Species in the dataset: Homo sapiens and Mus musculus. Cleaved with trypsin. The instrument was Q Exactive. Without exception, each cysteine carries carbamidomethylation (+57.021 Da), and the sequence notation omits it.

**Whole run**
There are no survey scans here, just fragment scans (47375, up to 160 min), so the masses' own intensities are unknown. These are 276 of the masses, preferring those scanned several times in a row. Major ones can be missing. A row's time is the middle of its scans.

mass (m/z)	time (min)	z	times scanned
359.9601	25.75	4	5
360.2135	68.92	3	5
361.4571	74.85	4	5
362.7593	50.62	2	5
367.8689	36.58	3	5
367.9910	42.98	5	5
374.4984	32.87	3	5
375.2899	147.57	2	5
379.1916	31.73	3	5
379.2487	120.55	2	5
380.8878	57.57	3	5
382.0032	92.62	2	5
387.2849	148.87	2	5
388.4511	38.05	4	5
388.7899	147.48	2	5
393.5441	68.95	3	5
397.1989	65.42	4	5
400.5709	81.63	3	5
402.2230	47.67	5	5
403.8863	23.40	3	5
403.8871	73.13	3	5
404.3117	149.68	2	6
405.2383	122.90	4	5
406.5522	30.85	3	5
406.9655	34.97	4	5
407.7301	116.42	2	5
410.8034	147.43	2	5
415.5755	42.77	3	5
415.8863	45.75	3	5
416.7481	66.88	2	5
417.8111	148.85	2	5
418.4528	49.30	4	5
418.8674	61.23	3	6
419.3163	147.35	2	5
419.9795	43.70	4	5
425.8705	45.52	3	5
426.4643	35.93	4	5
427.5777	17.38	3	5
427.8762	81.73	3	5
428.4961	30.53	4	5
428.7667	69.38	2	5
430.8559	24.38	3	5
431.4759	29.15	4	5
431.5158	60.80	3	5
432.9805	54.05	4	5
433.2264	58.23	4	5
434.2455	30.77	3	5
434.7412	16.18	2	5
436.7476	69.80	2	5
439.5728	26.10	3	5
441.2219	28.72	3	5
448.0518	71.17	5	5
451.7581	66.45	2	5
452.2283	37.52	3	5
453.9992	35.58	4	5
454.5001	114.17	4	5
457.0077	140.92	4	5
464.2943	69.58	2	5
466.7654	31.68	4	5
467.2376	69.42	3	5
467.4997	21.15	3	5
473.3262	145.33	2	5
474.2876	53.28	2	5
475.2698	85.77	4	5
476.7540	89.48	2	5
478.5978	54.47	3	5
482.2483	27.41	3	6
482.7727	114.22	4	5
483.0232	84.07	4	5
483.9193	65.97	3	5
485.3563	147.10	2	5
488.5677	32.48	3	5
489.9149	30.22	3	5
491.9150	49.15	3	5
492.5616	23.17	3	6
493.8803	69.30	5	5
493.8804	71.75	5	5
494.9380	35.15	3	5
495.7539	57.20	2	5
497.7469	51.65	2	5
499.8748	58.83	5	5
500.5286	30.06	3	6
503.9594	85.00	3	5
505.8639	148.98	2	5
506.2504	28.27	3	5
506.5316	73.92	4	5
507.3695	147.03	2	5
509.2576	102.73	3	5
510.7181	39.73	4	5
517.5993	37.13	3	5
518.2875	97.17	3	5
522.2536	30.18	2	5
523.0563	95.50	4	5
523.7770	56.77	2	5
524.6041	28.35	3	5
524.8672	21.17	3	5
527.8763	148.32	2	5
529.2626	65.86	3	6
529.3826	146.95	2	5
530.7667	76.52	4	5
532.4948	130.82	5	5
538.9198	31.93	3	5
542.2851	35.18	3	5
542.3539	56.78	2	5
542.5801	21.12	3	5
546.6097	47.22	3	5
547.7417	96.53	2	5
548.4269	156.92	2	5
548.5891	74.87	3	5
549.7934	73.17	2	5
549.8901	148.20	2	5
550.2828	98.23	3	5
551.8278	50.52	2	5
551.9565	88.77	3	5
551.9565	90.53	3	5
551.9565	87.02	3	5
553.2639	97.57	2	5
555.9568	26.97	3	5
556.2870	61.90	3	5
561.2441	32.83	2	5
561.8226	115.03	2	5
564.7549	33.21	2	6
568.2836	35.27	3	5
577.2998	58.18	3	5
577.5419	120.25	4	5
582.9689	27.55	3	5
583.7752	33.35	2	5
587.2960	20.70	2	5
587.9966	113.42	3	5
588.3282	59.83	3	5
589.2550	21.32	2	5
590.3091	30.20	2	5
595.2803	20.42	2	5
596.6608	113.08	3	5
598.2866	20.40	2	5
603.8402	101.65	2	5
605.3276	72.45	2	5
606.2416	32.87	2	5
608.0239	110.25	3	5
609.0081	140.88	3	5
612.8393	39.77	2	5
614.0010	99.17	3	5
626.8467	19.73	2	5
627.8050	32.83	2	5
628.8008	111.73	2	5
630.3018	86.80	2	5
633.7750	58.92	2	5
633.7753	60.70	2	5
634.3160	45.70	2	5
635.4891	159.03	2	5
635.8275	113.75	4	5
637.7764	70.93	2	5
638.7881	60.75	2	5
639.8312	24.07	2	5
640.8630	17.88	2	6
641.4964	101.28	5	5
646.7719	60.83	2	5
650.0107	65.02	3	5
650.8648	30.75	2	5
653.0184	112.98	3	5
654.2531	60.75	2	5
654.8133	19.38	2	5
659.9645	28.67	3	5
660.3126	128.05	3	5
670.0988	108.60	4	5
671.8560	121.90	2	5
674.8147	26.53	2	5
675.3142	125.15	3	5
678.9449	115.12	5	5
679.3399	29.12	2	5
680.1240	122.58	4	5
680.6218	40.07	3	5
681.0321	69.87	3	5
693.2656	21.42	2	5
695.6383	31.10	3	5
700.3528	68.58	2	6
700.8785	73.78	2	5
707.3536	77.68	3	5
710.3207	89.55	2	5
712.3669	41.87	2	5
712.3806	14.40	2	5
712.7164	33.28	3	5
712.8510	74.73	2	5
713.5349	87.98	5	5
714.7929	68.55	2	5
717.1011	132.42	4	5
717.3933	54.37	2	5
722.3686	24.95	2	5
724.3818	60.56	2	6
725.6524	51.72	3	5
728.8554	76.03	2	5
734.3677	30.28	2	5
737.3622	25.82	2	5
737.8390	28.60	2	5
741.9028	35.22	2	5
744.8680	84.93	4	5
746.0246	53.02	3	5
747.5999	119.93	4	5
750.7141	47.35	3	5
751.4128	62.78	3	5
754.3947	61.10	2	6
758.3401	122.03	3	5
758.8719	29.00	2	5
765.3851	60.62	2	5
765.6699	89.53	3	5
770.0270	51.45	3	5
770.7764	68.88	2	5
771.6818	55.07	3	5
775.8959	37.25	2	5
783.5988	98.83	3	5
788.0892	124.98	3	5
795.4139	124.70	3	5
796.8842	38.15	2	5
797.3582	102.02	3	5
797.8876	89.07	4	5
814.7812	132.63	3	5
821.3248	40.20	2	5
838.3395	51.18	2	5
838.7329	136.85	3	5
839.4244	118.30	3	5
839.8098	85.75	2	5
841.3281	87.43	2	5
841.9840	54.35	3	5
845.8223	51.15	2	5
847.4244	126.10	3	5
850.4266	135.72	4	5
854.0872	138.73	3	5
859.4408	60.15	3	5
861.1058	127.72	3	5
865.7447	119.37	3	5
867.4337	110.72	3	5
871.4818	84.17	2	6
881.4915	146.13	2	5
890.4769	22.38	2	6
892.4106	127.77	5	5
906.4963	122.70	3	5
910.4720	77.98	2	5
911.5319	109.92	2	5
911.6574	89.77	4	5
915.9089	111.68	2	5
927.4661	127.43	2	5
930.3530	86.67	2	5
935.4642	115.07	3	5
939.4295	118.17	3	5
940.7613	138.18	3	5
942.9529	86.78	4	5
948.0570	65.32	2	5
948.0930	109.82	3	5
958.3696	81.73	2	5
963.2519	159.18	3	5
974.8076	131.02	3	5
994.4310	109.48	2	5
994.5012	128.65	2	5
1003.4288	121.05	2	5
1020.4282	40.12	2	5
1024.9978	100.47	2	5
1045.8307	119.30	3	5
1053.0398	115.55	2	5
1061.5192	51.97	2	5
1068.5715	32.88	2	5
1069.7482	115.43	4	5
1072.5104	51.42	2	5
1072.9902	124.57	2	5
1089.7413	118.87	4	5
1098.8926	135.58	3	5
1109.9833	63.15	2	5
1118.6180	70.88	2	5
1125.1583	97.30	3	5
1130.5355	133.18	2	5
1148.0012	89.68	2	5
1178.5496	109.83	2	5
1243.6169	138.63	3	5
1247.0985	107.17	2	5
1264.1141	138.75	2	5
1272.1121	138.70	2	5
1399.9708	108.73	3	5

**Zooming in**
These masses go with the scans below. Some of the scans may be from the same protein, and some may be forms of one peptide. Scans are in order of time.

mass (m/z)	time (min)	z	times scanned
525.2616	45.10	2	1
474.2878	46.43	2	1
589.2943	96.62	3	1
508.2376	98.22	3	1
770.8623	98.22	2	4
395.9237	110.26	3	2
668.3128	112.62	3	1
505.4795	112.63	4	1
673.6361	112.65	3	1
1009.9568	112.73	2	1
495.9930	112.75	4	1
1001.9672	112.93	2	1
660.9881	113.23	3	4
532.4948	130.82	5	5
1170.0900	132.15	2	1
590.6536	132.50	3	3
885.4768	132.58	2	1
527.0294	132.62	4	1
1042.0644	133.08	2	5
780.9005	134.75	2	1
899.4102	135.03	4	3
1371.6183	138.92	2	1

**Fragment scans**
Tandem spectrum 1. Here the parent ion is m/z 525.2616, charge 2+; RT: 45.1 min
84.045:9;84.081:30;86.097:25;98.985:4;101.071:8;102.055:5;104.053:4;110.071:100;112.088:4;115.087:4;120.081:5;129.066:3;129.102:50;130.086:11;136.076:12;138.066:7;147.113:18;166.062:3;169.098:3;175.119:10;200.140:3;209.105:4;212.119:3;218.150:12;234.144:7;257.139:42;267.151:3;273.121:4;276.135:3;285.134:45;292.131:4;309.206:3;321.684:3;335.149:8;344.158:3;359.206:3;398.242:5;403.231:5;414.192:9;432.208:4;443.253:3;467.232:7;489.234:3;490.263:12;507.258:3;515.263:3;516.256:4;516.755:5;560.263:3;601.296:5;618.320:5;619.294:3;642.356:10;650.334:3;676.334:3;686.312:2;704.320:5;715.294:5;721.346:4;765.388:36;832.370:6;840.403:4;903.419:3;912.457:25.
Sequences that fit:
  HFFQSGQAK - near certain, 99%
Peak assignments:
mz,ion
84.045,Imm-Q-NH3
84.081,Imm-K-NH3
101.071,Imm-Q
110.071,Imm-H
120.081,Imm-F
129.102,y1-H2O
130.086,y1-NH3
147.113,y1
200.140,y2-H2O
218.150,y2
257.139,a2
273.121,internal QSG
276.135,internal FQ
285.134,b2
344.158,internal SGQA
403.231,y4
414.192,b3-H2O
432.208,b3
490.263,y5
516.256,precursor-H2O^2+
516.755,precursor-NH3^2+
560.263,b4
601.296,y6-NH3
618.320,y6
686.312,b6-H2O
704.320,b6
765.388,y7
832.370,b7
903.419,b8
912.457,y8

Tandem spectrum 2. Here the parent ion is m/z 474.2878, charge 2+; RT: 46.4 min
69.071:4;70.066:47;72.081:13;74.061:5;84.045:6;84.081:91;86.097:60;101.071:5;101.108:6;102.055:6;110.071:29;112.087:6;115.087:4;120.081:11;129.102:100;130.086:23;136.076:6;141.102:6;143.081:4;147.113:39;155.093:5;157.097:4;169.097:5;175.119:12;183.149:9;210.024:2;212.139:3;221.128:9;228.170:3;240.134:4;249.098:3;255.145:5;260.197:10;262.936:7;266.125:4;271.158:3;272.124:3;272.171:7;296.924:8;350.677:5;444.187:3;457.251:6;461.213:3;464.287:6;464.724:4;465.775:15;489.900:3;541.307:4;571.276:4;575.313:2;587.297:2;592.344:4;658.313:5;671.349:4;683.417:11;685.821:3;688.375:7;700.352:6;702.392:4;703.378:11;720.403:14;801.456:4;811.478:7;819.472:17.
Sequences that fit:
  KVQQGFLK - near certain, 99%
Peak assignments:
mz,ion
72.081,Imm-V
84.045,Imm-Q-NH3
84.081,Imm-K-NH3
86.097,Imm-L/I
101.071,Imm-Q
101.108,a1
120.081,Imm-F
129.102,y1-H2O
130.086,y1-NH3
147.113,y1
228.170,b2
260.197,y2
271.158,b5^2+
461.213,internal QQGF
464.287,y4
465.775,precursor-NH3^2+
541.307,b5
575.313,y5-NH3
592.344,y5
671.349,b6-NH3
688.375,b6
703.378,y6-NH3
720.403,y6
801.456,b7
819.472,y7

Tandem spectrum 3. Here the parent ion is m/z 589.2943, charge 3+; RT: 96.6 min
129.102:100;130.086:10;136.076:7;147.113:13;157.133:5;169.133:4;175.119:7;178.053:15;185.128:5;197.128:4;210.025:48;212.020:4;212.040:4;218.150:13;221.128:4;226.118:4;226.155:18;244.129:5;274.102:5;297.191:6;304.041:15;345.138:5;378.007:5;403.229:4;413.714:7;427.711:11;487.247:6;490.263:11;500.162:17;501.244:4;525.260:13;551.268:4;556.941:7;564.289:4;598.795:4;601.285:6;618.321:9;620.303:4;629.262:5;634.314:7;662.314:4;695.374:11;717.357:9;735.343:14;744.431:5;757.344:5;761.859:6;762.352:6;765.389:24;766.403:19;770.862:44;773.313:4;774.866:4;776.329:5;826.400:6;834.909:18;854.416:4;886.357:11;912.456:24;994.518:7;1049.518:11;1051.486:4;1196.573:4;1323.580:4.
Compared with scan 1, the neutral mass is about 716.35 Da heavier. The peaks in common include that scan's y1, y2, y4, y5, y6, y7 and y8.
Sequences that fit:
  PKASDAFHFFQSGQAK - near certain, 99%
Peak assignments:
mz,ion
129.102,y1-H2O
130.086,y1-NH3
147.113,y1
218.150,y2
226.155,b2
274.102,internal ASD
297.191,b3
345.138,internal ASDA
403.229,y4
427.711,b8^2+
490.263,y5
501.244,b9^2+
525.260,y9^2+
556.941,y15^3+
598.795,y10^2+
618.321,y6
634.314,y11^2+
717.357,b7
735.343,y13^2+
761.859,y14-H2O^2+
762.352,y14-NH3^2+
765.389,y7
770.862,y14^2+
774.866,b14^2+
826.400,y15-NH3^2+
834.909,y15^2+
854.416,b8
912.456,y8
1049.518,y9
1196.573,y10

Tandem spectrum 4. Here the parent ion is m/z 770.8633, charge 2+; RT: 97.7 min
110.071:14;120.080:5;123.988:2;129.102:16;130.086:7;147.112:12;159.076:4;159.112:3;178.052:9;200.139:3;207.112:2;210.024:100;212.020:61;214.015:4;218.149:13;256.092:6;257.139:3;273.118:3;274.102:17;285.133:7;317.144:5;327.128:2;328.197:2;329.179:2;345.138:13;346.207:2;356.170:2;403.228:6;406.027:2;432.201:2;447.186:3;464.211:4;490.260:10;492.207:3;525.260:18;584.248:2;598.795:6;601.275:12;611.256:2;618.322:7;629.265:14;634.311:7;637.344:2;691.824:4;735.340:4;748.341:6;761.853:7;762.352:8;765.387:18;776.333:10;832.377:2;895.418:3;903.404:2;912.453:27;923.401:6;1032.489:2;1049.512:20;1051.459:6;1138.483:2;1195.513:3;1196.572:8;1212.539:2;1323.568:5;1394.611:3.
Against scan 3, the neutral mass is about 225.15 Da lighter. The peaks in common include scan 3's y7, y8, y9, y9^2+, y10, y10^2+, y11^2+ and y13^2+. Shifted by that mass: that scan's b7 to 492.207 (b5 here), b8 to 629.265 (b6 here).
Sequences that fit:
  ASDAFHFFQSGQAK - near certain, 99%
Peak assignments:
mz,ion
110.071,Imm-H
120.080,Imm-F
129.102,y1-H2O
130.086,y1-NH3
147.112,y1
159.076,b2
200.139,y2-H2O
218.149,y2
256.092,b3-H2O
257.139,internal FH-CO
273.118,internal QSG
274.102,b3
285.133,internal FH
317.144,a4
327.128,b4-H2O
328.197,y3-H2O
329.179,y3-NH3
345.138,b4
346.207,y3
356.170,internal AFH
403.228,y4
432.201,internal FHF
464.211,a5
490.260,y5
492.207,b5
525.260,y9^2+
598.795,y10^2+
601.275,a6
611.256,b6-H2O
618.322,y6
629.265,b6
634.311,y11^2+
691.824,y12^2+
735.340,y13^2+
748.341,a7
761.853,precursor-H2O^2+
762.352,precursor-NH3^2+
765.387,y7
776.333,b7
912.453,y8
923.401,b8
1032.489,y9-NH3
1049.512,y9
1051.459,b9
1138.483,b10
1195.513,b11
1196.572,y10
1323.568,b12
1394.611,b13

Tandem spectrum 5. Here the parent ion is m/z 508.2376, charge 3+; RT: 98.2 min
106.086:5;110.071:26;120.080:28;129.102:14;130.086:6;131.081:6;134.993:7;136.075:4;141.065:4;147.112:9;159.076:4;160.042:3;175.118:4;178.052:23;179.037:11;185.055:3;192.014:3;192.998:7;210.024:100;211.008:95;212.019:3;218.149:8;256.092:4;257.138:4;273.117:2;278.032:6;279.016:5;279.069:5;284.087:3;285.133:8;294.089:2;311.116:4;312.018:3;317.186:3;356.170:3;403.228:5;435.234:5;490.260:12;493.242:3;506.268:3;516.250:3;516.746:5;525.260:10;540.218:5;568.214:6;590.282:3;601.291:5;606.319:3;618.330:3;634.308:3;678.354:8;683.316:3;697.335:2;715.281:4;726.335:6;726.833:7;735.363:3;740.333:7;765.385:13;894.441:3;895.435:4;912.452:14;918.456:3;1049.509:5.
Relative to scan 4, the neutral mass is about 18.02 Da lighter. Shared peaks include that scan's y2, y4, y5, y7, y8, y9, y9^2+ and y11^2+. Shifted by that mass, divided by the ion's charge: scan 4's y13^2+ to 726.335.
Sequences that fit:
  ASD(-18.01)AFHFFQSGQAK - very likely, 85%
Peak assignments:
mz,ion
110.071,Imm-H
120.080,Imm-F
129.102,y1-H2O
130.086,y1-NH3
131.081,a2
141.065,b2-H2O
147.112,y1
159.076,b2
218.149,y2
256.092,b3
273.117,internal QSG
356.170,internal AFH
403.228,y4
490.260,y5
516.250,y9-H2O^2+
516.746,y9-NH3^2+
525.260,y9^2+
590.282,y10-NH3^2+
601.291,y6-NH3
634.308,y11^2+
726.335,y13^2+
726.833,y13^2+ 13C
765.385,y7
894.441,y8-H2O
895.435,y8-NH3
912.452,y8
1049.509,y9

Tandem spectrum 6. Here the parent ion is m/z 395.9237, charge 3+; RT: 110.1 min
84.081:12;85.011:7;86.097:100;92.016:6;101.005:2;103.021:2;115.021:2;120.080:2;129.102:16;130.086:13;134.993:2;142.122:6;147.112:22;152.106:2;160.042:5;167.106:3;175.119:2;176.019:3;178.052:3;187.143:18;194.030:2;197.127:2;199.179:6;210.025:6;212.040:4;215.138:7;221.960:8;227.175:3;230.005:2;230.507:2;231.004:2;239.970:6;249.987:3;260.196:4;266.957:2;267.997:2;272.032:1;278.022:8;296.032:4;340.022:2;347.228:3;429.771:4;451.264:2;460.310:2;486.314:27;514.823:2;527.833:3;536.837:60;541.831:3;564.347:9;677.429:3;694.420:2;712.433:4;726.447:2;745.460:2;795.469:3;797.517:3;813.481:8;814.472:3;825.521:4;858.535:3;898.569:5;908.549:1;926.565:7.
Sequences that fit:
  ITLLREISLK - near certain, 99%
Peak assignments:
mz,ion
84.081,Imm-K-NH3
86.097,Imm-L/I
129.102,y1-H2O
130.086,y1-NH3
147.112,y1
187.143,a2
197.127,b2-H2O
199.179,internal LL-CO
215.138,b2
227.175,internal LL
260.196,y2
347.228,y3
429.771,y7^2+
460.310,y4
486.314,y8^2+
527.833,y9-H2O^2+
536.837,y9^2+
726.447,b6
745.460,y6
858.535,y7
898.569,a8
908.549,b8-H2O
926.565,b8

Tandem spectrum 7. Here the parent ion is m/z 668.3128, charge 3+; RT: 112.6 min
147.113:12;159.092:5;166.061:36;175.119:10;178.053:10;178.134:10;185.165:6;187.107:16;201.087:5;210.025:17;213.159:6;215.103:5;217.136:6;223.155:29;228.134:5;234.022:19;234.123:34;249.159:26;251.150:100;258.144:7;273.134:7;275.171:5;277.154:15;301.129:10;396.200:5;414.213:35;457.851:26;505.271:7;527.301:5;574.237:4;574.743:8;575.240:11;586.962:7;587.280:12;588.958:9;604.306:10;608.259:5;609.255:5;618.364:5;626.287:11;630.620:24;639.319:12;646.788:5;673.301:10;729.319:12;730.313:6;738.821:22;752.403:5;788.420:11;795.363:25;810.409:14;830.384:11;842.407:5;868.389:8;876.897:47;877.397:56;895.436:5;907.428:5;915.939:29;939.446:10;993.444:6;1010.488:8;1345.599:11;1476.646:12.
Sequences that fit:
  LHYIMGDYAEALSNQQK + a sodium ion in place of a proton (+21.982 Da) (site open) - very likely, 90%
Peak assignments:
mz,ion
147.113,y1
223.155,a2
249.159,internal YI-CO
251.150,b2
258.144,y2-NH3
273.134,internal HY-CO
275.171,y2
277.154,internal YI
301.129,internal HY
396.200,b3-H2O
414.213,b3
527.301,b4
587.280,y10^2+
604.306,y5
608.259,b10^2+
630.620,y16^3+
673.301,y12^2+
730.313,y13-NH3^2+
738.821,y13^2+
788.420,y7
795.363,y14^2+
830.384,b7
868.389,y15-NH3^2+
876.897,y15^2+
877.397,y15^2+ 13C
939.446,y8
993.444,b8
1010.488,y9
1345.599,y12
1476.646,y13

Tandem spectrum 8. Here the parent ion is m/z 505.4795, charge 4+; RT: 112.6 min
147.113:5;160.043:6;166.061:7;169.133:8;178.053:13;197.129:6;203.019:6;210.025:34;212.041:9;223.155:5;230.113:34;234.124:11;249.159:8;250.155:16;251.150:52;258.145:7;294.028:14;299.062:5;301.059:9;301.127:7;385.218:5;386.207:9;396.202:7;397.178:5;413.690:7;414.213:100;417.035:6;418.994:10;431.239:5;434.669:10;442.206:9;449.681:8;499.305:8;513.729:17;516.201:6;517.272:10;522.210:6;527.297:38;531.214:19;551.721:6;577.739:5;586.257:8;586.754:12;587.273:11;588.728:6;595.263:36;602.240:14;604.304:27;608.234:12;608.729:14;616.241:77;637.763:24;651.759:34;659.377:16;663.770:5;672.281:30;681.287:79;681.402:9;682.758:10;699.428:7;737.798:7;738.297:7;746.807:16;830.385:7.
Relative to scan 7, this peptide measures about 15.97 Da heavier. Shared peaks include that scan's b2, b3, b4, b7, y1 and y5. Moved by the same mass, divided by the ion's charge: scan 7's b10^2+ to 616.241, y10^2+ to 595.263, y12^2+ to 681.287, y13^2+ to 746.807.
Sequences that fit:
  LHYIMGDYAEALSNQQK + a calcium ion in place of two protons (+37.947 Da) (site open) - very likely, 90%
Peak assignments:
mz,ion
147.113,y1
223.155,a2
251.150,b2
258.145,y2-NH3
301.127,internal HY
385.218,y3-H2O
386.207,y3-NH3
396.202,b3-H2O
414.213,b3
499.305,a4
513.729,y9^2+
517.272,y4
527.297,b4
586.257,y10-H2O^2+
586.754,y10-NH3^2+
587.273,y5-NH3
595.263,y10^2+
604.304,y5
616.241,b10^2+
651.759,b11^2+
672.281,y12-H2O^2+
681.287,y12^2+
737.798,y13-H2O^2+
738.297,y13-NH3^2+
746.807,y13^2+
830.385,b7

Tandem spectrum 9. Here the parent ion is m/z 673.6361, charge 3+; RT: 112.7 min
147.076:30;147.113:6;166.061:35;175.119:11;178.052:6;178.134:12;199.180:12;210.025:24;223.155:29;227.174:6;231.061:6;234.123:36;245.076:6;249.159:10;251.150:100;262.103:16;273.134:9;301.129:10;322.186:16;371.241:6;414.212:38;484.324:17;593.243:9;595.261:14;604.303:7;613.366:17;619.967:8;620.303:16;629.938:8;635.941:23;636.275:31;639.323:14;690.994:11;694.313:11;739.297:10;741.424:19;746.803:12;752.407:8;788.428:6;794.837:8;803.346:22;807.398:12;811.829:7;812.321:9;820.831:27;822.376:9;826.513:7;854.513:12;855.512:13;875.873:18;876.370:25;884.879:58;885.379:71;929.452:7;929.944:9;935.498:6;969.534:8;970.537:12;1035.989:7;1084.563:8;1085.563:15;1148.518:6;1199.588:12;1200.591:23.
Sequences that fit:
  LHYIMGDYAEALSNQQK with a calcium ion in place of two protons (+37.947 Da); the site is not settled - toss-up, 40%
Peak assignments:
mz,ion
147.113,y1
223.155,a2
251.150,b2
414.212,b3
604.303,y5
635.941,y16^3+
636.275,y16^3+ 13C
746.803,y13^2+
788.428,y7
794.837,y14-NH3^2+
803.346,y14^2+
875.873,y15-H2O^2+
876.370,y15-NH3^2+
884.879,y15^2+
885.379,y15^2+ 13C

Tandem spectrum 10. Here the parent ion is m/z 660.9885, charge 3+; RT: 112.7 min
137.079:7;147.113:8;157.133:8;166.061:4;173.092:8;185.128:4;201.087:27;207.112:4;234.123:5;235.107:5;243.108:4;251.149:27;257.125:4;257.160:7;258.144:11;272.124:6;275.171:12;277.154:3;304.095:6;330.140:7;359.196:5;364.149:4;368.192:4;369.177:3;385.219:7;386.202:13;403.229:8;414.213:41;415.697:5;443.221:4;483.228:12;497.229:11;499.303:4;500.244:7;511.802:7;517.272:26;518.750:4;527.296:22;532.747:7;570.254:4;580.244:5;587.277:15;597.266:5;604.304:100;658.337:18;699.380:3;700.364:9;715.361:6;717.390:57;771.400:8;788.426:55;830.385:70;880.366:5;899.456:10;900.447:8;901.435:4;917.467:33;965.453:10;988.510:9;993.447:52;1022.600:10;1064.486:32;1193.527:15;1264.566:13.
Compared with scan 7, the neutral mass is about 21.97 Da lighter. Recurring here: that scan's b3, b4, b7, b8, y1, y2, y5 and y7. Moved by the same mass, divided by the ion's charge: scan 7's b10^2+ to 597.266, y8 to 917.467, y9 to 988.510.
Sequences that fit:
  LHYIMGDYAEALSNQQK - near certain, 99%
Peak assignments:
mz,ion
147.113,y1
157.133,internal AL-CO
173.092,internal AE-CO
185.128,internal AL
201.087,internal AE
207.112,internal YA-CO
235.107,internal YA
243.108,internal NQ
251.149,b2
257.125,internal QQ
257.160,y2-H2O
258.144,y2-NH3
272.124,internal AEA
275.171,y2
277.154,internal YI
304.095,internal MGD
330.140,internal SNQ
359.196,y6^2+
364.149,internal YAE
385.219,y3-H2O
386.202,y3-NH3
403.229,y3
414.213,b3
415.697,b7^2+
443.221,internal LSNQ
497.229,b8^2+
499.303,a4
500.244,y4-NH3
517.272,y4
527.296,b4
532.747,b9^2+
587.277,y5-NH3
597.266,b10^2+
604.304,y5
658.337,b5
699.380,y6-H2O
700.364,y6-NH3
715.361,b6
717.390,y6
771.400,y7-NH3
788.426,y7
830.385,b7
899.456,y8-H2O
900.447,y8-NH3
917.467,y8
965.453,a8
988.510,y9
993.447,b8
1064.486,b9
1193.527,b10
1264.566,b11

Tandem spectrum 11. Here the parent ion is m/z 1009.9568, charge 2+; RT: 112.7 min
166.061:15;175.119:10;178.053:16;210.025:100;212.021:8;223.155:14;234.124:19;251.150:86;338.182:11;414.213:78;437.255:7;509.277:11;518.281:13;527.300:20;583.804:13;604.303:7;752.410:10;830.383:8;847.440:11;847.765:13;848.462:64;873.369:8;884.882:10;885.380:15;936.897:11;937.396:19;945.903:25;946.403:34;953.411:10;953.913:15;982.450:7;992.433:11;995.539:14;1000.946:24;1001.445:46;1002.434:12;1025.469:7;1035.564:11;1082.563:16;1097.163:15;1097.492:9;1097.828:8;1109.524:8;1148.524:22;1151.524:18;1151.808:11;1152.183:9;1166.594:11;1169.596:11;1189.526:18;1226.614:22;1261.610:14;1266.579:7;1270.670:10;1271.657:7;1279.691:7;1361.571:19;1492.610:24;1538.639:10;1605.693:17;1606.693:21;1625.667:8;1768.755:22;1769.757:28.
Compared with scan 10, the neutral mass is about 37.96 Da heavier. Recurring here: that scan's b2, b3, b4, b7 and y5.
Sequences that fit:
  LHYIMGDYAEALSNQQK, carrying a potassium ion in place of a proton (+37.956 Da) at an undetermined site - very likely, 90%
Peak assignments:
mz,ion
223.155,a2
251.150,b2
414.213,b3
527.300,b4
604.303,y5
830.383,b7
884.882,y15^2+
885.380,y15^2+ 13C
936.897,b16^2+
937.396,b16^2+ 13C
953.411,y16^2+
953.913,y16^2+ 13C
1000.946,precursor-H2O^2+
1001.445,precursor-NH3^2+
1189.526,y10
1361.571,y12
1492.610,y13
1605.693,y14
1606.693,y14 13C
1768.755,y15
1769.757,y15 13C

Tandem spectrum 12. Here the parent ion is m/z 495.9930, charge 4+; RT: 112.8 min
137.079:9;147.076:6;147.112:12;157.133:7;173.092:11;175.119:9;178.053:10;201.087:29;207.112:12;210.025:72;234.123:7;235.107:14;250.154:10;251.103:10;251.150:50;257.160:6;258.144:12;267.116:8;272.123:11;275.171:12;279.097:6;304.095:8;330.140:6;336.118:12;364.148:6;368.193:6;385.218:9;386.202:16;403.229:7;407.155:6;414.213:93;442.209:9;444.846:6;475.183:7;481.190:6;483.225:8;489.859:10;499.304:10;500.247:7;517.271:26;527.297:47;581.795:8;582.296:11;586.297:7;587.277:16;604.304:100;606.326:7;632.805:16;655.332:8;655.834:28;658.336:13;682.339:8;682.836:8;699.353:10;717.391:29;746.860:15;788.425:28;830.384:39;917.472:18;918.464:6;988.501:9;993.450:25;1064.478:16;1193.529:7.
The same neutral mass as scan 10, in a different charge state and at about the same time. The peaks in common include scan 10's y2, y3, y4, y5, y6, y7, y8 and y9.
Sequences that fit:
  LHYIMGDYAEALSNQQK - near certain, 99%
Peak assignments:
mz,ion
147.112,y1
173.092,internal AE-CO
201.087,internal AE
207.112,internal YA-CO
235.107,internal YA
251.103,internal DY-CO
251.150,b2
257.160,y2-H2O
258.144,y2-NH3
272.123,internal AEA
275.171,y2
279.097,internal DY
304.095,internal MGD
330.140,internal SNQ
336.118,internal GDY
364.148,internal YAE
385.218,y3-H2O
386.202,y3-NH3
403.229,y3
407.155,internal GDYA
414.213,b3
499.304,a4
500.247,y4-NH3
517.271,y4
527.297,b4
586.297,y5-H2O
587.277,y5-NH3
604.304,y5
658.336,b5
717.391,y6
788.425,y7
830.384,b7
917.472,y8
988.501,y9
993.450,b8
1064.478,b9
1193.529,b10

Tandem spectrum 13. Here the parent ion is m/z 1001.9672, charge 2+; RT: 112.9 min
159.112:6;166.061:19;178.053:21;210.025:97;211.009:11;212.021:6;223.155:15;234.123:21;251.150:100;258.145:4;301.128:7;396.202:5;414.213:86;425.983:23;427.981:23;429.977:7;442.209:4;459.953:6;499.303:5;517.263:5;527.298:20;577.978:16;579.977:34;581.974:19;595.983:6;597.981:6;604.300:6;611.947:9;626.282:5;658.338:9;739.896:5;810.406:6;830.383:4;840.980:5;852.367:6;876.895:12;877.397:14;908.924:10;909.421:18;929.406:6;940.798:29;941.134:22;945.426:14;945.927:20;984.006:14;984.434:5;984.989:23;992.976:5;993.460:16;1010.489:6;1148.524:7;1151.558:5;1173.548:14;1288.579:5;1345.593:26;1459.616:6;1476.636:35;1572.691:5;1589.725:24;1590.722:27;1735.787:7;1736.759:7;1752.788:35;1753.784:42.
The same neutral mass as scan 7, at another charge and at about the same time. Shared peaks include scan 7's b4, b7, b8, y5, y9, y12, y13 and y15^2+.
Sequences that fit:
  LHYIMGDYAEALSNQQK with a sodium ion in place of a proton (+21.982 Da) (unlocalised) - very likely, 90%
Peak assignments:
mz,ion
223.155,a2
251.150,b2
258.145,y2-NH3
301.128,internal HY
396.202,b3-H2O
414.213,b3
499.303,a4
517.263,y4
527.298,b4
604.300,y5
658.338,b5
830.383,b7
876.895,y15^2+
877.397,y15^2+ 13C
945.426,y16^2+
945.927,y16^2+ 13C
992.976,precursor-H2O^2+
993.460,b8
1010.489,y9
1173.548,y10
1288.579,y11
1345.593,y12
1459.616,y13-NH3
1476.636,y13
1572.691,y14-NH3
1589.725,y14
1590.722,y14 13C
1752.788,y15
1753.784,y15 13C

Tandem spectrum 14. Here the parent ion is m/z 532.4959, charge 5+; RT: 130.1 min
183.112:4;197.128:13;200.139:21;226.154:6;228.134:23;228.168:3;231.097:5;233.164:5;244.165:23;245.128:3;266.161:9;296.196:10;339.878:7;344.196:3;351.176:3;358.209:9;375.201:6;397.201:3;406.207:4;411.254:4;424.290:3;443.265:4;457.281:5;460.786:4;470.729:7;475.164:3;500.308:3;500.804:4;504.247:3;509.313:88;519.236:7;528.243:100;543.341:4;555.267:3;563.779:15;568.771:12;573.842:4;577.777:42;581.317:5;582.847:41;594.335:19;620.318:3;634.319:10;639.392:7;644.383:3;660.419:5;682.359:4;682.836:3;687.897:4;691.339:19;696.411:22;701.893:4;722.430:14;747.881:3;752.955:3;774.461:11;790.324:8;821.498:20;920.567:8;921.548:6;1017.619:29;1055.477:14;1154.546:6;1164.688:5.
Sequences that fit:
  HKPAFTEEDVLNIFPVVKHVNPK - near certain, 99%
Peak assignments:
mz,ion
197.128,internal PV
200.139,internal LN-CO
226.154,y2-H2O
228.134,internal LN
231.097,internal TE
244.165,y2
245.128,internal FP
266.161,b2
296.196,internal PVV
339.878,y9^3+
344.196,internal FPV
351.176,internal HVN
358.209,y3
375.201,internal NIF
397.201,b7-H2O^2+
406.207,b7^2+
411.254,y7^2+
424.290,internal PVVK
443.265,internal FPVV
457.281,y4
460.786,y8^2+
470.729,b8^2+
475.164,internal TEED
500.804,y9-NH3^2+
509.313,y9^2+
519.236,b9-H2O^2+
528.243,b9^2+
568.771,b10-H2O^2+
577.777,b10^2+
581.317,b5
582.847,y10^2+
594.335,y5
634.319,b11^2+
639.392,y11^2+
660.419,internal PVVKHV
687.897,y12-NH3^2+
691.339,b12^2+
696.411,y12^2+
722.430,y6
747.881,b13^2+
752.955,y13^2+
821.498,y7
920.567,y8
1017.619,y9
1055.477,b9
1154.546,b10
1164.688,y10

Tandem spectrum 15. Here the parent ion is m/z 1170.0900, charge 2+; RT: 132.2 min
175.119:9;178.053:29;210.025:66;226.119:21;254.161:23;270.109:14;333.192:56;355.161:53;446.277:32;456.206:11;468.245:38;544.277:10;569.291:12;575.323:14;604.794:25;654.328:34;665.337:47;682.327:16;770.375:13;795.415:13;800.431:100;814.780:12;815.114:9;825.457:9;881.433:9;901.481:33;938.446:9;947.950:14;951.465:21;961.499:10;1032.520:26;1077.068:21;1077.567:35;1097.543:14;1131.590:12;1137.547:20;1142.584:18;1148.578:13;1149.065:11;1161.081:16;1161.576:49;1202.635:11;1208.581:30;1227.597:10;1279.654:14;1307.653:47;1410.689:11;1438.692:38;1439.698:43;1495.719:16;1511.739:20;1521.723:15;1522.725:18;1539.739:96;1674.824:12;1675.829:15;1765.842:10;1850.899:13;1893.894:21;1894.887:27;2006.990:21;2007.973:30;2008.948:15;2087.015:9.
Sequences that fit:
  RPPGAADNTAWAVMTPQELWK - near certain, 99%
Peak assignments:
mz,ion
226.119,internal PQ
254.161,b2
333.192,y2
355.161,internal PQE
446.277,y3
468.245,internal PQEL
575.323,y4
604.794,b12^2+
654.328,b13^2+
665.337,b7
770.375,b15^2+
800.431,y6
901.481,y7
938.446,b18-H2O^2+
951.465,b10
1032.520,y8
1131.590,y9
1137.547,b11
1161.081,precursor-H2O^2+
1161.576,precursor-NH3^2+
1202.635,y10
1208.581,b12
1279.654,a13
1307.653,b13
1410.689,a14
1438.692,b14
1439.698,b14 13C
1511.739,a15
1521.723,b15-H2O
1522.725,b15-NH3
1539.739,b15
1674.824,y14
1675.829,y14 13C
1893.894,b18
1894.887,b18 13C
2006.990,b19

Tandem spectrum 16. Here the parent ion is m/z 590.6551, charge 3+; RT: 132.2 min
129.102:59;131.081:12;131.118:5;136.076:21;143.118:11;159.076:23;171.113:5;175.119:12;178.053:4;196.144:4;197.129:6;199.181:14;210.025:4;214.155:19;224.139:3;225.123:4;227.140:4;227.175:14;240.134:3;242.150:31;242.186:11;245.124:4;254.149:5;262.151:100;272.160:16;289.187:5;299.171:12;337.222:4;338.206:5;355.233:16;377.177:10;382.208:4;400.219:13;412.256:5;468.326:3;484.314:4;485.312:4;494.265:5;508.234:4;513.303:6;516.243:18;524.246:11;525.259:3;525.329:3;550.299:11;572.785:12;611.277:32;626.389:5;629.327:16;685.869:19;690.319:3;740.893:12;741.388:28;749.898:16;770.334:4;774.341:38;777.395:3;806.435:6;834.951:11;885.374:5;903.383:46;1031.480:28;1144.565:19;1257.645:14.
Sequences that fit:
  TGIQILLKEYSFDSR - near certain, 99%
Peak assignments:
mz,ion
131.081,a2
136.076,Imm-Y
143.118,internal GI-CO
159.076,b2
171.113,internal GI
175.119,y1
199.181,internal IL-CO
214.155,internal IQ-CO
227.175,internal IL
242.150,internal IQ
242.186,internal LK
245.124,y2-NH3
254.149,b3-H2O
262.151,y2
272.160,b3
299.171,internal GIQ
355.233,internal IQI
377.177,y3
382.208,b4-H2O
400.219,b4
412.256,internal GIQI
484.314,internal LLKE
513.303,b5
516.243,y8^2+
524.246,y4
572.785,y9^2+
611.277,y5
626.389,b6
629.327,y10^2+
685.869,y11^2+
740.893,y12-H2O^2+
741.388,y12-NH3^2+
749.898,y12^2+
774.341,y6
806.435,y13^2+
834.951,y14^2+
885.374,y7-H2O
903.383,y7
1031.480,y8
1144.565,y9
1257.645,y10

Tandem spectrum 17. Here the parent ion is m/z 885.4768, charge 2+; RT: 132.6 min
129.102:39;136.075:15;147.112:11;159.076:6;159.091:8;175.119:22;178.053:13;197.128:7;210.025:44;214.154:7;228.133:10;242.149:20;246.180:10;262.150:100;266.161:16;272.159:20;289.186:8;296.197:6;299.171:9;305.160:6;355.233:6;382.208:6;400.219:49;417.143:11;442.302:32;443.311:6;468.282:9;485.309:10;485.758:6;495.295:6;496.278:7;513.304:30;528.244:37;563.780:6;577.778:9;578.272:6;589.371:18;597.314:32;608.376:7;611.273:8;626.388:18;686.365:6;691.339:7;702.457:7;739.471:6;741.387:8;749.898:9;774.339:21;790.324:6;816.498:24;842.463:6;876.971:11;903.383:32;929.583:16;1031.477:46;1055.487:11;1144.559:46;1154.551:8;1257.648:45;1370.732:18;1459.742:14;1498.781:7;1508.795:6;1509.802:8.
The same neutral mass as scan 16, at another charge and at about the same time. Shared peaks include that scan's y2, y5, y6, y7, y8, y9, y10 and y12^2+.
Sequences that fit:
  TGIQILLKEYSFDSR - near certain, 99%
Peak assignments:
mz,ion
136.075,Imm-Y
159.076,b2
175.119,y1
214.154,internal IQ-CO
242.149,internal IQ
262.150,y2
272.159,b3
299.171,internal GIQ
355.233,internal IQI
382.208,b4-H2O
400.219,b4
485.309,a5
495.295,b5-H2O
496.278,b5-NH3
513.304,b5
563.780,y9-H2O^2+
608.376,b6-H2O
611.273,y5
626.388,b6
739.471,b7
741.387,y12-NH3^2+
749.898,y12^2+
774.339,y6
876.971,precursor-NH3^2+
903.383,y7
1031.477,y8
1144.559,y9
1257.648,y10
1370.732,y11
1498.781,y12
1508.795,b13
1509.802,b13 13C

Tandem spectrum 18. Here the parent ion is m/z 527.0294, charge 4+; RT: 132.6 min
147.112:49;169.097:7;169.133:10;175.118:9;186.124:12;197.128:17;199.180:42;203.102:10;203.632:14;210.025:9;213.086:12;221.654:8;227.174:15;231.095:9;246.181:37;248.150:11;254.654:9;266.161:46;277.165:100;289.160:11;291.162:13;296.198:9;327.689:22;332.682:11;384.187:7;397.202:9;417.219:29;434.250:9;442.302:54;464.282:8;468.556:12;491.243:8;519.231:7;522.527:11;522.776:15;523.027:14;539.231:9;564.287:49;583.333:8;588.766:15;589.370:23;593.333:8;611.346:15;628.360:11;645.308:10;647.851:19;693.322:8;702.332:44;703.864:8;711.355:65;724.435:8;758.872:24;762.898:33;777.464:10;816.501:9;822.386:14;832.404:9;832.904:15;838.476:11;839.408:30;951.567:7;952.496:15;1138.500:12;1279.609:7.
Sequences that fit:
  HKPAFTEEDVLNIFPVVK and a sodium ion in place of a proton (+21.982 Da), position not fixed by the fragments - very likely, 90%
Peak assignments:
mz,ion
147.112,y1
169.097,internal PA
169.133,internal PV-CO
197.128,internal PV
203.102,internal TE-CO
213.086,internal TE-H2O
221.654,y4^2+
231.095,internal TE
246.181,y2
248.150,b2-H2O
266.161,b2
291.162,b5^2+
296.198,internal PVV
332.682,b6-H2O^2+
397.202,b7-H2O^2+
417.219,b4-NH3
434.250,b4
442.302,y4
468.556,b12^3+
522.527,precursor-H2O^4+
522.776,precursor-NH3^4+
523.027,precursor-NH3^4+ 13C
539.231,b9^2+
564.287,b5-NH3
583.333,y10^2+
588.766,b10^2+
589.370,y5
645.308,b11^2+
647.851,y11^2+
693.322,b12-H2O^2+
702.332,b12^2+
703.864,y12-NH3^2+
758.872,b13^2+
762.898,y13^2+
816.501,y7
832.404,b14^2+
832.904,b14^2+ 13C

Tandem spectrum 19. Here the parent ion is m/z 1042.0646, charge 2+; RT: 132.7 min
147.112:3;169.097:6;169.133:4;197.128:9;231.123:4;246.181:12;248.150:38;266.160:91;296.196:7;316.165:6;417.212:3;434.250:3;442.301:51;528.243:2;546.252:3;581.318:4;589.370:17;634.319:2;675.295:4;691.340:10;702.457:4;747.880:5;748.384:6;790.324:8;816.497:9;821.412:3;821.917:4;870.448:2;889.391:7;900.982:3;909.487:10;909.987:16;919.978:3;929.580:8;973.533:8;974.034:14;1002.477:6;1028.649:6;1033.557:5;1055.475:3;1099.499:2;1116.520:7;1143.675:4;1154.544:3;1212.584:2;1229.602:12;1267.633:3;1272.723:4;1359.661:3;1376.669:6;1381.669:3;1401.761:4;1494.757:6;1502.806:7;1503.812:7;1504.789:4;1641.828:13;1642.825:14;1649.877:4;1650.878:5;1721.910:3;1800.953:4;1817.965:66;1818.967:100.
Relative to scan 18, this peptide measures about 21.97 Da lighter. Shared peaks include scan 18's b2, b4, y1, y2, y4, y5 and y7. Shifted by that mass, divided by the ion's charge: scan 18's b9^2+ to 528.243, b11^2+ to 634.319, b12^2+ to 691.340, b13^2+ to 747.880, b14^2+ to 821.412.
Sequences that fit:
  HKPAFTEEDVLNIFPVVK - near certain, 99%
Peak assignments:
mz,ion
147.112,y1
169.097,internal PA
169.133,internal PV-CO
197.128,internal PV
246.181,y2
248.150,b2-H2O
266.160,b2
296.196,internal PVV
316.165,internal PAF
417.212,internal PAFT
434.250,b4
442.301,y4
528.243,b9^2+
546.252,internal PAFTE
581.318,b5
589.370,y5
634.319,b11^2+
675.295,internal PAFTEE
691.340,b12^2+
702.457,y6
747.880,b13^2+
748.384,b13^2+ 13C
816.497,y7
821.412,b14^2+
821.917,b14^2+ 13C
909.487,y16^2+
909.987,y16^2+ 13C
929.580,y8
973.533,y17^2+
974.034,y17^2+ 13C
1028.649,y9
1033.557,precursor-NH3^2+
1055.475,b9
1143.675,y10
1154.544,b10
1267.633,b11
1272.723,y11
1381.669,b12
1401.761,y12
1494.757,b13
1502.806,y13
1503.812,y13 13C
1641.828,b14
1642.825,b14 13C
1649.877,y14
1650.878,y14 13C
1800.953,y16-NH3
1817.965,y16
1818.967,y16 13C

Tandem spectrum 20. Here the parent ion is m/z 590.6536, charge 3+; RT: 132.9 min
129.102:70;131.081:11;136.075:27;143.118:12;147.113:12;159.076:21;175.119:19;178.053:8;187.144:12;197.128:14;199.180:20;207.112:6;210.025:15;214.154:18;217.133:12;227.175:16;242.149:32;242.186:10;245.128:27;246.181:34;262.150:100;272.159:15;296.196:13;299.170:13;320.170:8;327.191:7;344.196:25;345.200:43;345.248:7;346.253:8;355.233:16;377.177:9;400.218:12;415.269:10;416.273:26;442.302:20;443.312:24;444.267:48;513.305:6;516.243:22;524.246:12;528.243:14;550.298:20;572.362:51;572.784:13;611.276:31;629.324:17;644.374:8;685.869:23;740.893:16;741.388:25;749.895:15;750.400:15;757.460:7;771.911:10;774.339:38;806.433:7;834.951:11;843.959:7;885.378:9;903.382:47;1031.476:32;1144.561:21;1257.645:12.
The same neutral mass as scan 17, in a different charge state and at about the same time. Shared peaks include scan 17's y2, y5, y6, y7, y8, y9, y10 and y12^2+.
Sequences that fit:
  TGIQILLKEYSFDSR - near certain, 99%
Peak assignments:
mz,ion
131.081,a2
136.075,Imm-Y
159.076,b2
175.119,y1
199.180,internal IL-CO
214.154,internal IQ-CO
227.175,internal IL
242.149,internal IQ
242.186,internal LK
262.150,y2
272.159,b3
299.170,internal GIQ
355.233,internal IQI
377.177,y3
400.218,b4
513.305,b5
516.243,y8^2+
524.246,y4
572.784,y9^2+
611.276,y5
629.324,y10^2+
685.869,y11^2+
740.893,y12-H2O^2+
741.388,y12-NH3^2+
749.895,y12^2+
750.400,y12^2+ 13C
774.339,y6
806.433,y13^2+
834.951,y14^2+
885.378,y7-H2O
903.382,y7
1031.476,y8
1144.561,y9
1257.645,y10

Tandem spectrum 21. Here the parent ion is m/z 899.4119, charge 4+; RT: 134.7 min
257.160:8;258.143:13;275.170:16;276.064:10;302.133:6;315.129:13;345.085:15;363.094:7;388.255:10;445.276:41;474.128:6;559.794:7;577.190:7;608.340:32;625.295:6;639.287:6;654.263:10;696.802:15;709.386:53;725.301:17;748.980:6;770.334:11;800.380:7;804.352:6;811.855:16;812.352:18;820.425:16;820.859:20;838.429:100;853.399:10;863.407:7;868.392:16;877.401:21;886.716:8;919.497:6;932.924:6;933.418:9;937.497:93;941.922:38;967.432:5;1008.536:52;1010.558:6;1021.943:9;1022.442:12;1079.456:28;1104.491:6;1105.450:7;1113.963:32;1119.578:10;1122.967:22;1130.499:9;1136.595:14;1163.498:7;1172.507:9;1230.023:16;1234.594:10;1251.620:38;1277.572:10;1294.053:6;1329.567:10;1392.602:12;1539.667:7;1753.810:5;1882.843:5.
Sequences that fit:
  NICHEAKNYFDFTLECDSVDQAVETYGLQK - near certain, 99%
Peak assignments:
mz,ion
257.160,y2-H2O
258.143,y2-NH3
275.170,y2
276.064,internal CD
302.133,internal DSV
315.129,internal DQA
345.085,internal CDS-H2O
363.094,internal CDS
388.255,y3
445.276,y4
559.794,y10-H2O^2+
608.340,y5
639.287,b10^2+
654.263,b5
696.802,b11^2+
709.386,y6
725.301,b6
748.980,b18^3+
770.334,b12^2+
811.855,b13-H2O^2+
812.352,b13-NH3^2+
820.425,y7-H2O
820.859,b13^2+
838.429,y7
853.399,b7
868.392,b14-H2O^2+
877.401,b14^2+
886.716,b22^3+
919.497,y8-H2O
932.924,b15-H2O^2+
933.418,b15-NH3^2+
937.497,y8
941.922,b15^2+
967.432,b8
1008.536,y9
1021.943,b16^2+
1022.442,b16^2+ 13C
1079.456,b17^2+
1113.963,b18-H2O^2+
1119.578,y10-NH3
1122.967,b18^2+
1130.499,b9
1136.595,y10
1163.498,b19-H2O^2+
1172.507,b19^2+
1230.023,b20^2+
1234.594,y11-NH3
1251.620,y11
1277.572,b10
1294.053,b21^2+
1329.567,b22^2+
1392.602,b11
1539.667,b12
1753.810,b14
1882.843,b15

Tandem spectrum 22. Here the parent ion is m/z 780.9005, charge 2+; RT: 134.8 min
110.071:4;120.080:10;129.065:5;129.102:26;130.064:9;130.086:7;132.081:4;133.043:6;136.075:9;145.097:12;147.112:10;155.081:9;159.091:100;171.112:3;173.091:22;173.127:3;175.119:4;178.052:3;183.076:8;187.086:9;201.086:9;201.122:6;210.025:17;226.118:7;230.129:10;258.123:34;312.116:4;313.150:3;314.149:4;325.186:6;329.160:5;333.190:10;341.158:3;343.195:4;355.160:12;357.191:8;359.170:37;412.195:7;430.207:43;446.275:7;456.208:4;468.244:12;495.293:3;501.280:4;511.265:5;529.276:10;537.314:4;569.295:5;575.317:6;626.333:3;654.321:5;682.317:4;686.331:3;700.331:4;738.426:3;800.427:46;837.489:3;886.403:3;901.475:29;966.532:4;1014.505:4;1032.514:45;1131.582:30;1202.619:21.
Against scan 15, the neutral mass is about 778.38 Da lighter. Shared peaks include scan 15's y2, y3, y4, y6, y7, y8, y9 and y10. Moved by the same mass: that scan's b10 to 173.091 (b2 here), b11 to 359.170 (b3 here), b12 to 430.207 (b4 here), b13 to 529.276 (b5 here).
Sequences that fit:
  TAWAVMTPQELWK - near certain, 99%
Peak assignments:
mz,ion
129.102,y1-H2O
130.086,y1-NH3
145.097,a2
147.112,y1
155.081,b2-H2O
159.091,Imm-W
171.112,internal AV
173.091,b2
226.118,internal PQ
230.129,internal AW-CO
258.123,internal AW
329.160,internal AWA
333.190,y2
341.158,b3-H2O
355.160,internal PQE
357.191,internal WAV
359.170,b3
412.195,b4-H2O
430.207,b4
446.275,y3
456.208,internal TPQE
468.244,internal PQEL
501.280,a5
511.265,b5-H2O
529.276,b5
575.317,y4
654.321,internal PQELW
800.427,y6
901.475,y7
1014.505,y8-H2O
1032.514,y8
1131.582,y9
1202.619,y10

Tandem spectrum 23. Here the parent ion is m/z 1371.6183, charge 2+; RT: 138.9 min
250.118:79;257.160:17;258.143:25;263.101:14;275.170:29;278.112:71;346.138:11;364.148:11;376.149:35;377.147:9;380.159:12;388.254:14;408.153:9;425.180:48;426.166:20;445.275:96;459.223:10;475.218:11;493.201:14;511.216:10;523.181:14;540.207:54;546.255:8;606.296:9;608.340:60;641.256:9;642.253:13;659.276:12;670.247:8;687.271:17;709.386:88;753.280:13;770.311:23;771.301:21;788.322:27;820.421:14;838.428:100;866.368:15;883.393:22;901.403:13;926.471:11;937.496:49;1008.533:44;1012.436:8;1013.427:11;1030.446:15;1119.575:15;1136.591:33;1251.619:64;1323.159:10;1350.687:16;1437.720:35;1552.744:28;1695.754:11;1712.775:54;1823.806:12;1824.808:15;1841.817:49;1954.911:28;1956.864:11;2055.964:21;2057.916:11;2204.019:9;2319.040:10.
Compared with scan 21, the neutral mass is about 852.40 Da lighter. Recurring here: scan 21's y4, y5, y6, y7, y8, y9, y10 and y11. Moved by the same mass: that scan's b10 to 425.180 (b3 here), b11 to 540.207 (b4 here), b12 to 687.271 (b5 here), b14 to 901.403 (b7 here), b15 to 1030.446 (b8 here).
Sequences that fit:
  NYFDFTLECDSVDQAVETYGLQK - near certain, 99%
Peak assignments:
mz,ion
250.118,a2
257.160,y2-H2O
258.143,y2-NH3
263.101,internal FD
275.170,y2
278.112,b2
346.138,internal DFT-H2O
364.148,internal DFT
388.254,y3
408.153,b3-NH3
425.180,b3
426.166,internal YFD
445.275,y4
511.216,internal FDFT
523.181,b4-NH3
540.207,b4
608.340,y5
659.276,a5
670.247,b5-NH3
687.271,b5
709.386,y6
770.311,b6-H2O
771.301,b6-NH3
788.322,b6
820.421,y7-H2O
838.428,y7
883.393,b7-H2O
901.403,b7
937.496,y8
1008.533,y9
1012.436,b8-H2O
1013.427,b8-NH3
1030.446,b8
1119.575,y10-NH3
1136.591,y10
1251.619,y11
1350.687,y12
1437.720,y13
1552.744,y14
1695.754,y15-NH3
1712.775,y15
1823.806,y16-H2O
1824.808,y16-H2O 13C
1841.817,y16
1954.911,y17
2055.964,y18

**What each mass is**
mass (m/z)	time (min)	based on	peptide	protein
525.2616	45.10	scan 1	HFFQSGQAK	Cluh
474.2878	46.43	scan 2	KVQQGFLK	Cluh
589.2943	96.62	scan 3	PKASDAFHFFQSGQAK	Cluh
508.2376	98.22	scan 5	ASD(-18.01)AFHFFQSGQAK	Cluh
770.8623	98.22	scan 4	ASDAFHFFQSGQAK	Cluh
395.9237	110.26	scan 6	ITLLREISLK	Cluh
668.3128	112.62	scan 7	LHYIMGDYAEALSNQQK and a sodium ion in place of a proton (+21.982 Da), position not fixed by the fragments	Cluh
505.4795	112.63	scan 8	LHYIMGDYAEALSNQQK and a calcium ion in place of two protons (+37.947 Da), position not fixed by the fragments	Cluh
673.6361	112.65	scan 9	LHYIMGDYAEALSNQQK and a calcium ion in place of two protons (+37.947 Da), position not fixed by the fragments (only a guess)	Cluh, if the peptide is right
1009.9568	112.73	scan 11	LHYIMGDYAEALSNQQK with a potassium ion in place of a proton (+37.956 Da); the site is not settled	Cluh
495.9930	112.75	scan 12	LHYIMGDYAEALSNQQK	Cluh
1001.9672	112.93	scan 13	LHYIMGDYAEALSNQQK and a sodium ion in place of a proton (+21.982 Da), position not fixed by the fragments	Cluh
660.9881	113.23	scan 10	LHYIMGDYAEALSNQQK	Cluh
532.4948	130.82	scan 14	HKPAFTEEDVLNIFPVVKHVNPK	Cluh
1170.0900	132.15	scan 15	RPPGAADNTAWAVMTPQELWK	Cluh
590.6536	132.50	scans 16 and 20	TGIQILLKEYSFDSR	Cluh
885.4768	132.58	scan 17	TGIQILLKEYSFDSR	Cluh
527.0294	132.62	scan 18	HKPAFTEEDVLNIFPVVK with a sodium ion in place of a proton (+21.982 Da) (unlocalised)	Cluh
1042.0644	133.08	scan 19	HKPAFTEEDVLNIFPVVK	Cluh
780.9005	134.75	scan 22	TAWAVMTPQELWK	Cluh
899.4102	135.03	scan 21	NICHEAKNYFDFTLECDSVDQAVETYGLQK	Cluh
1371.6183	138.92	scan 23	NYFDFTLECDSVDQAVETYGLQK	Cluh

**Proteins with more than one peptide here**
- Scans 1, 2, 3, 4, 5, 6, 7, 8, 10, 11, 12, 13, 14, 15, 16, 17, 18, 19, 20, 21, 22 and 23: 13 peptides of Clustered mitochondria protein homolog (Cluh, Q5SW19, Mus musculus). These scans cover residues 878-997 and 1031-1047 of its 1315 residues. Scan 9 may belong here too.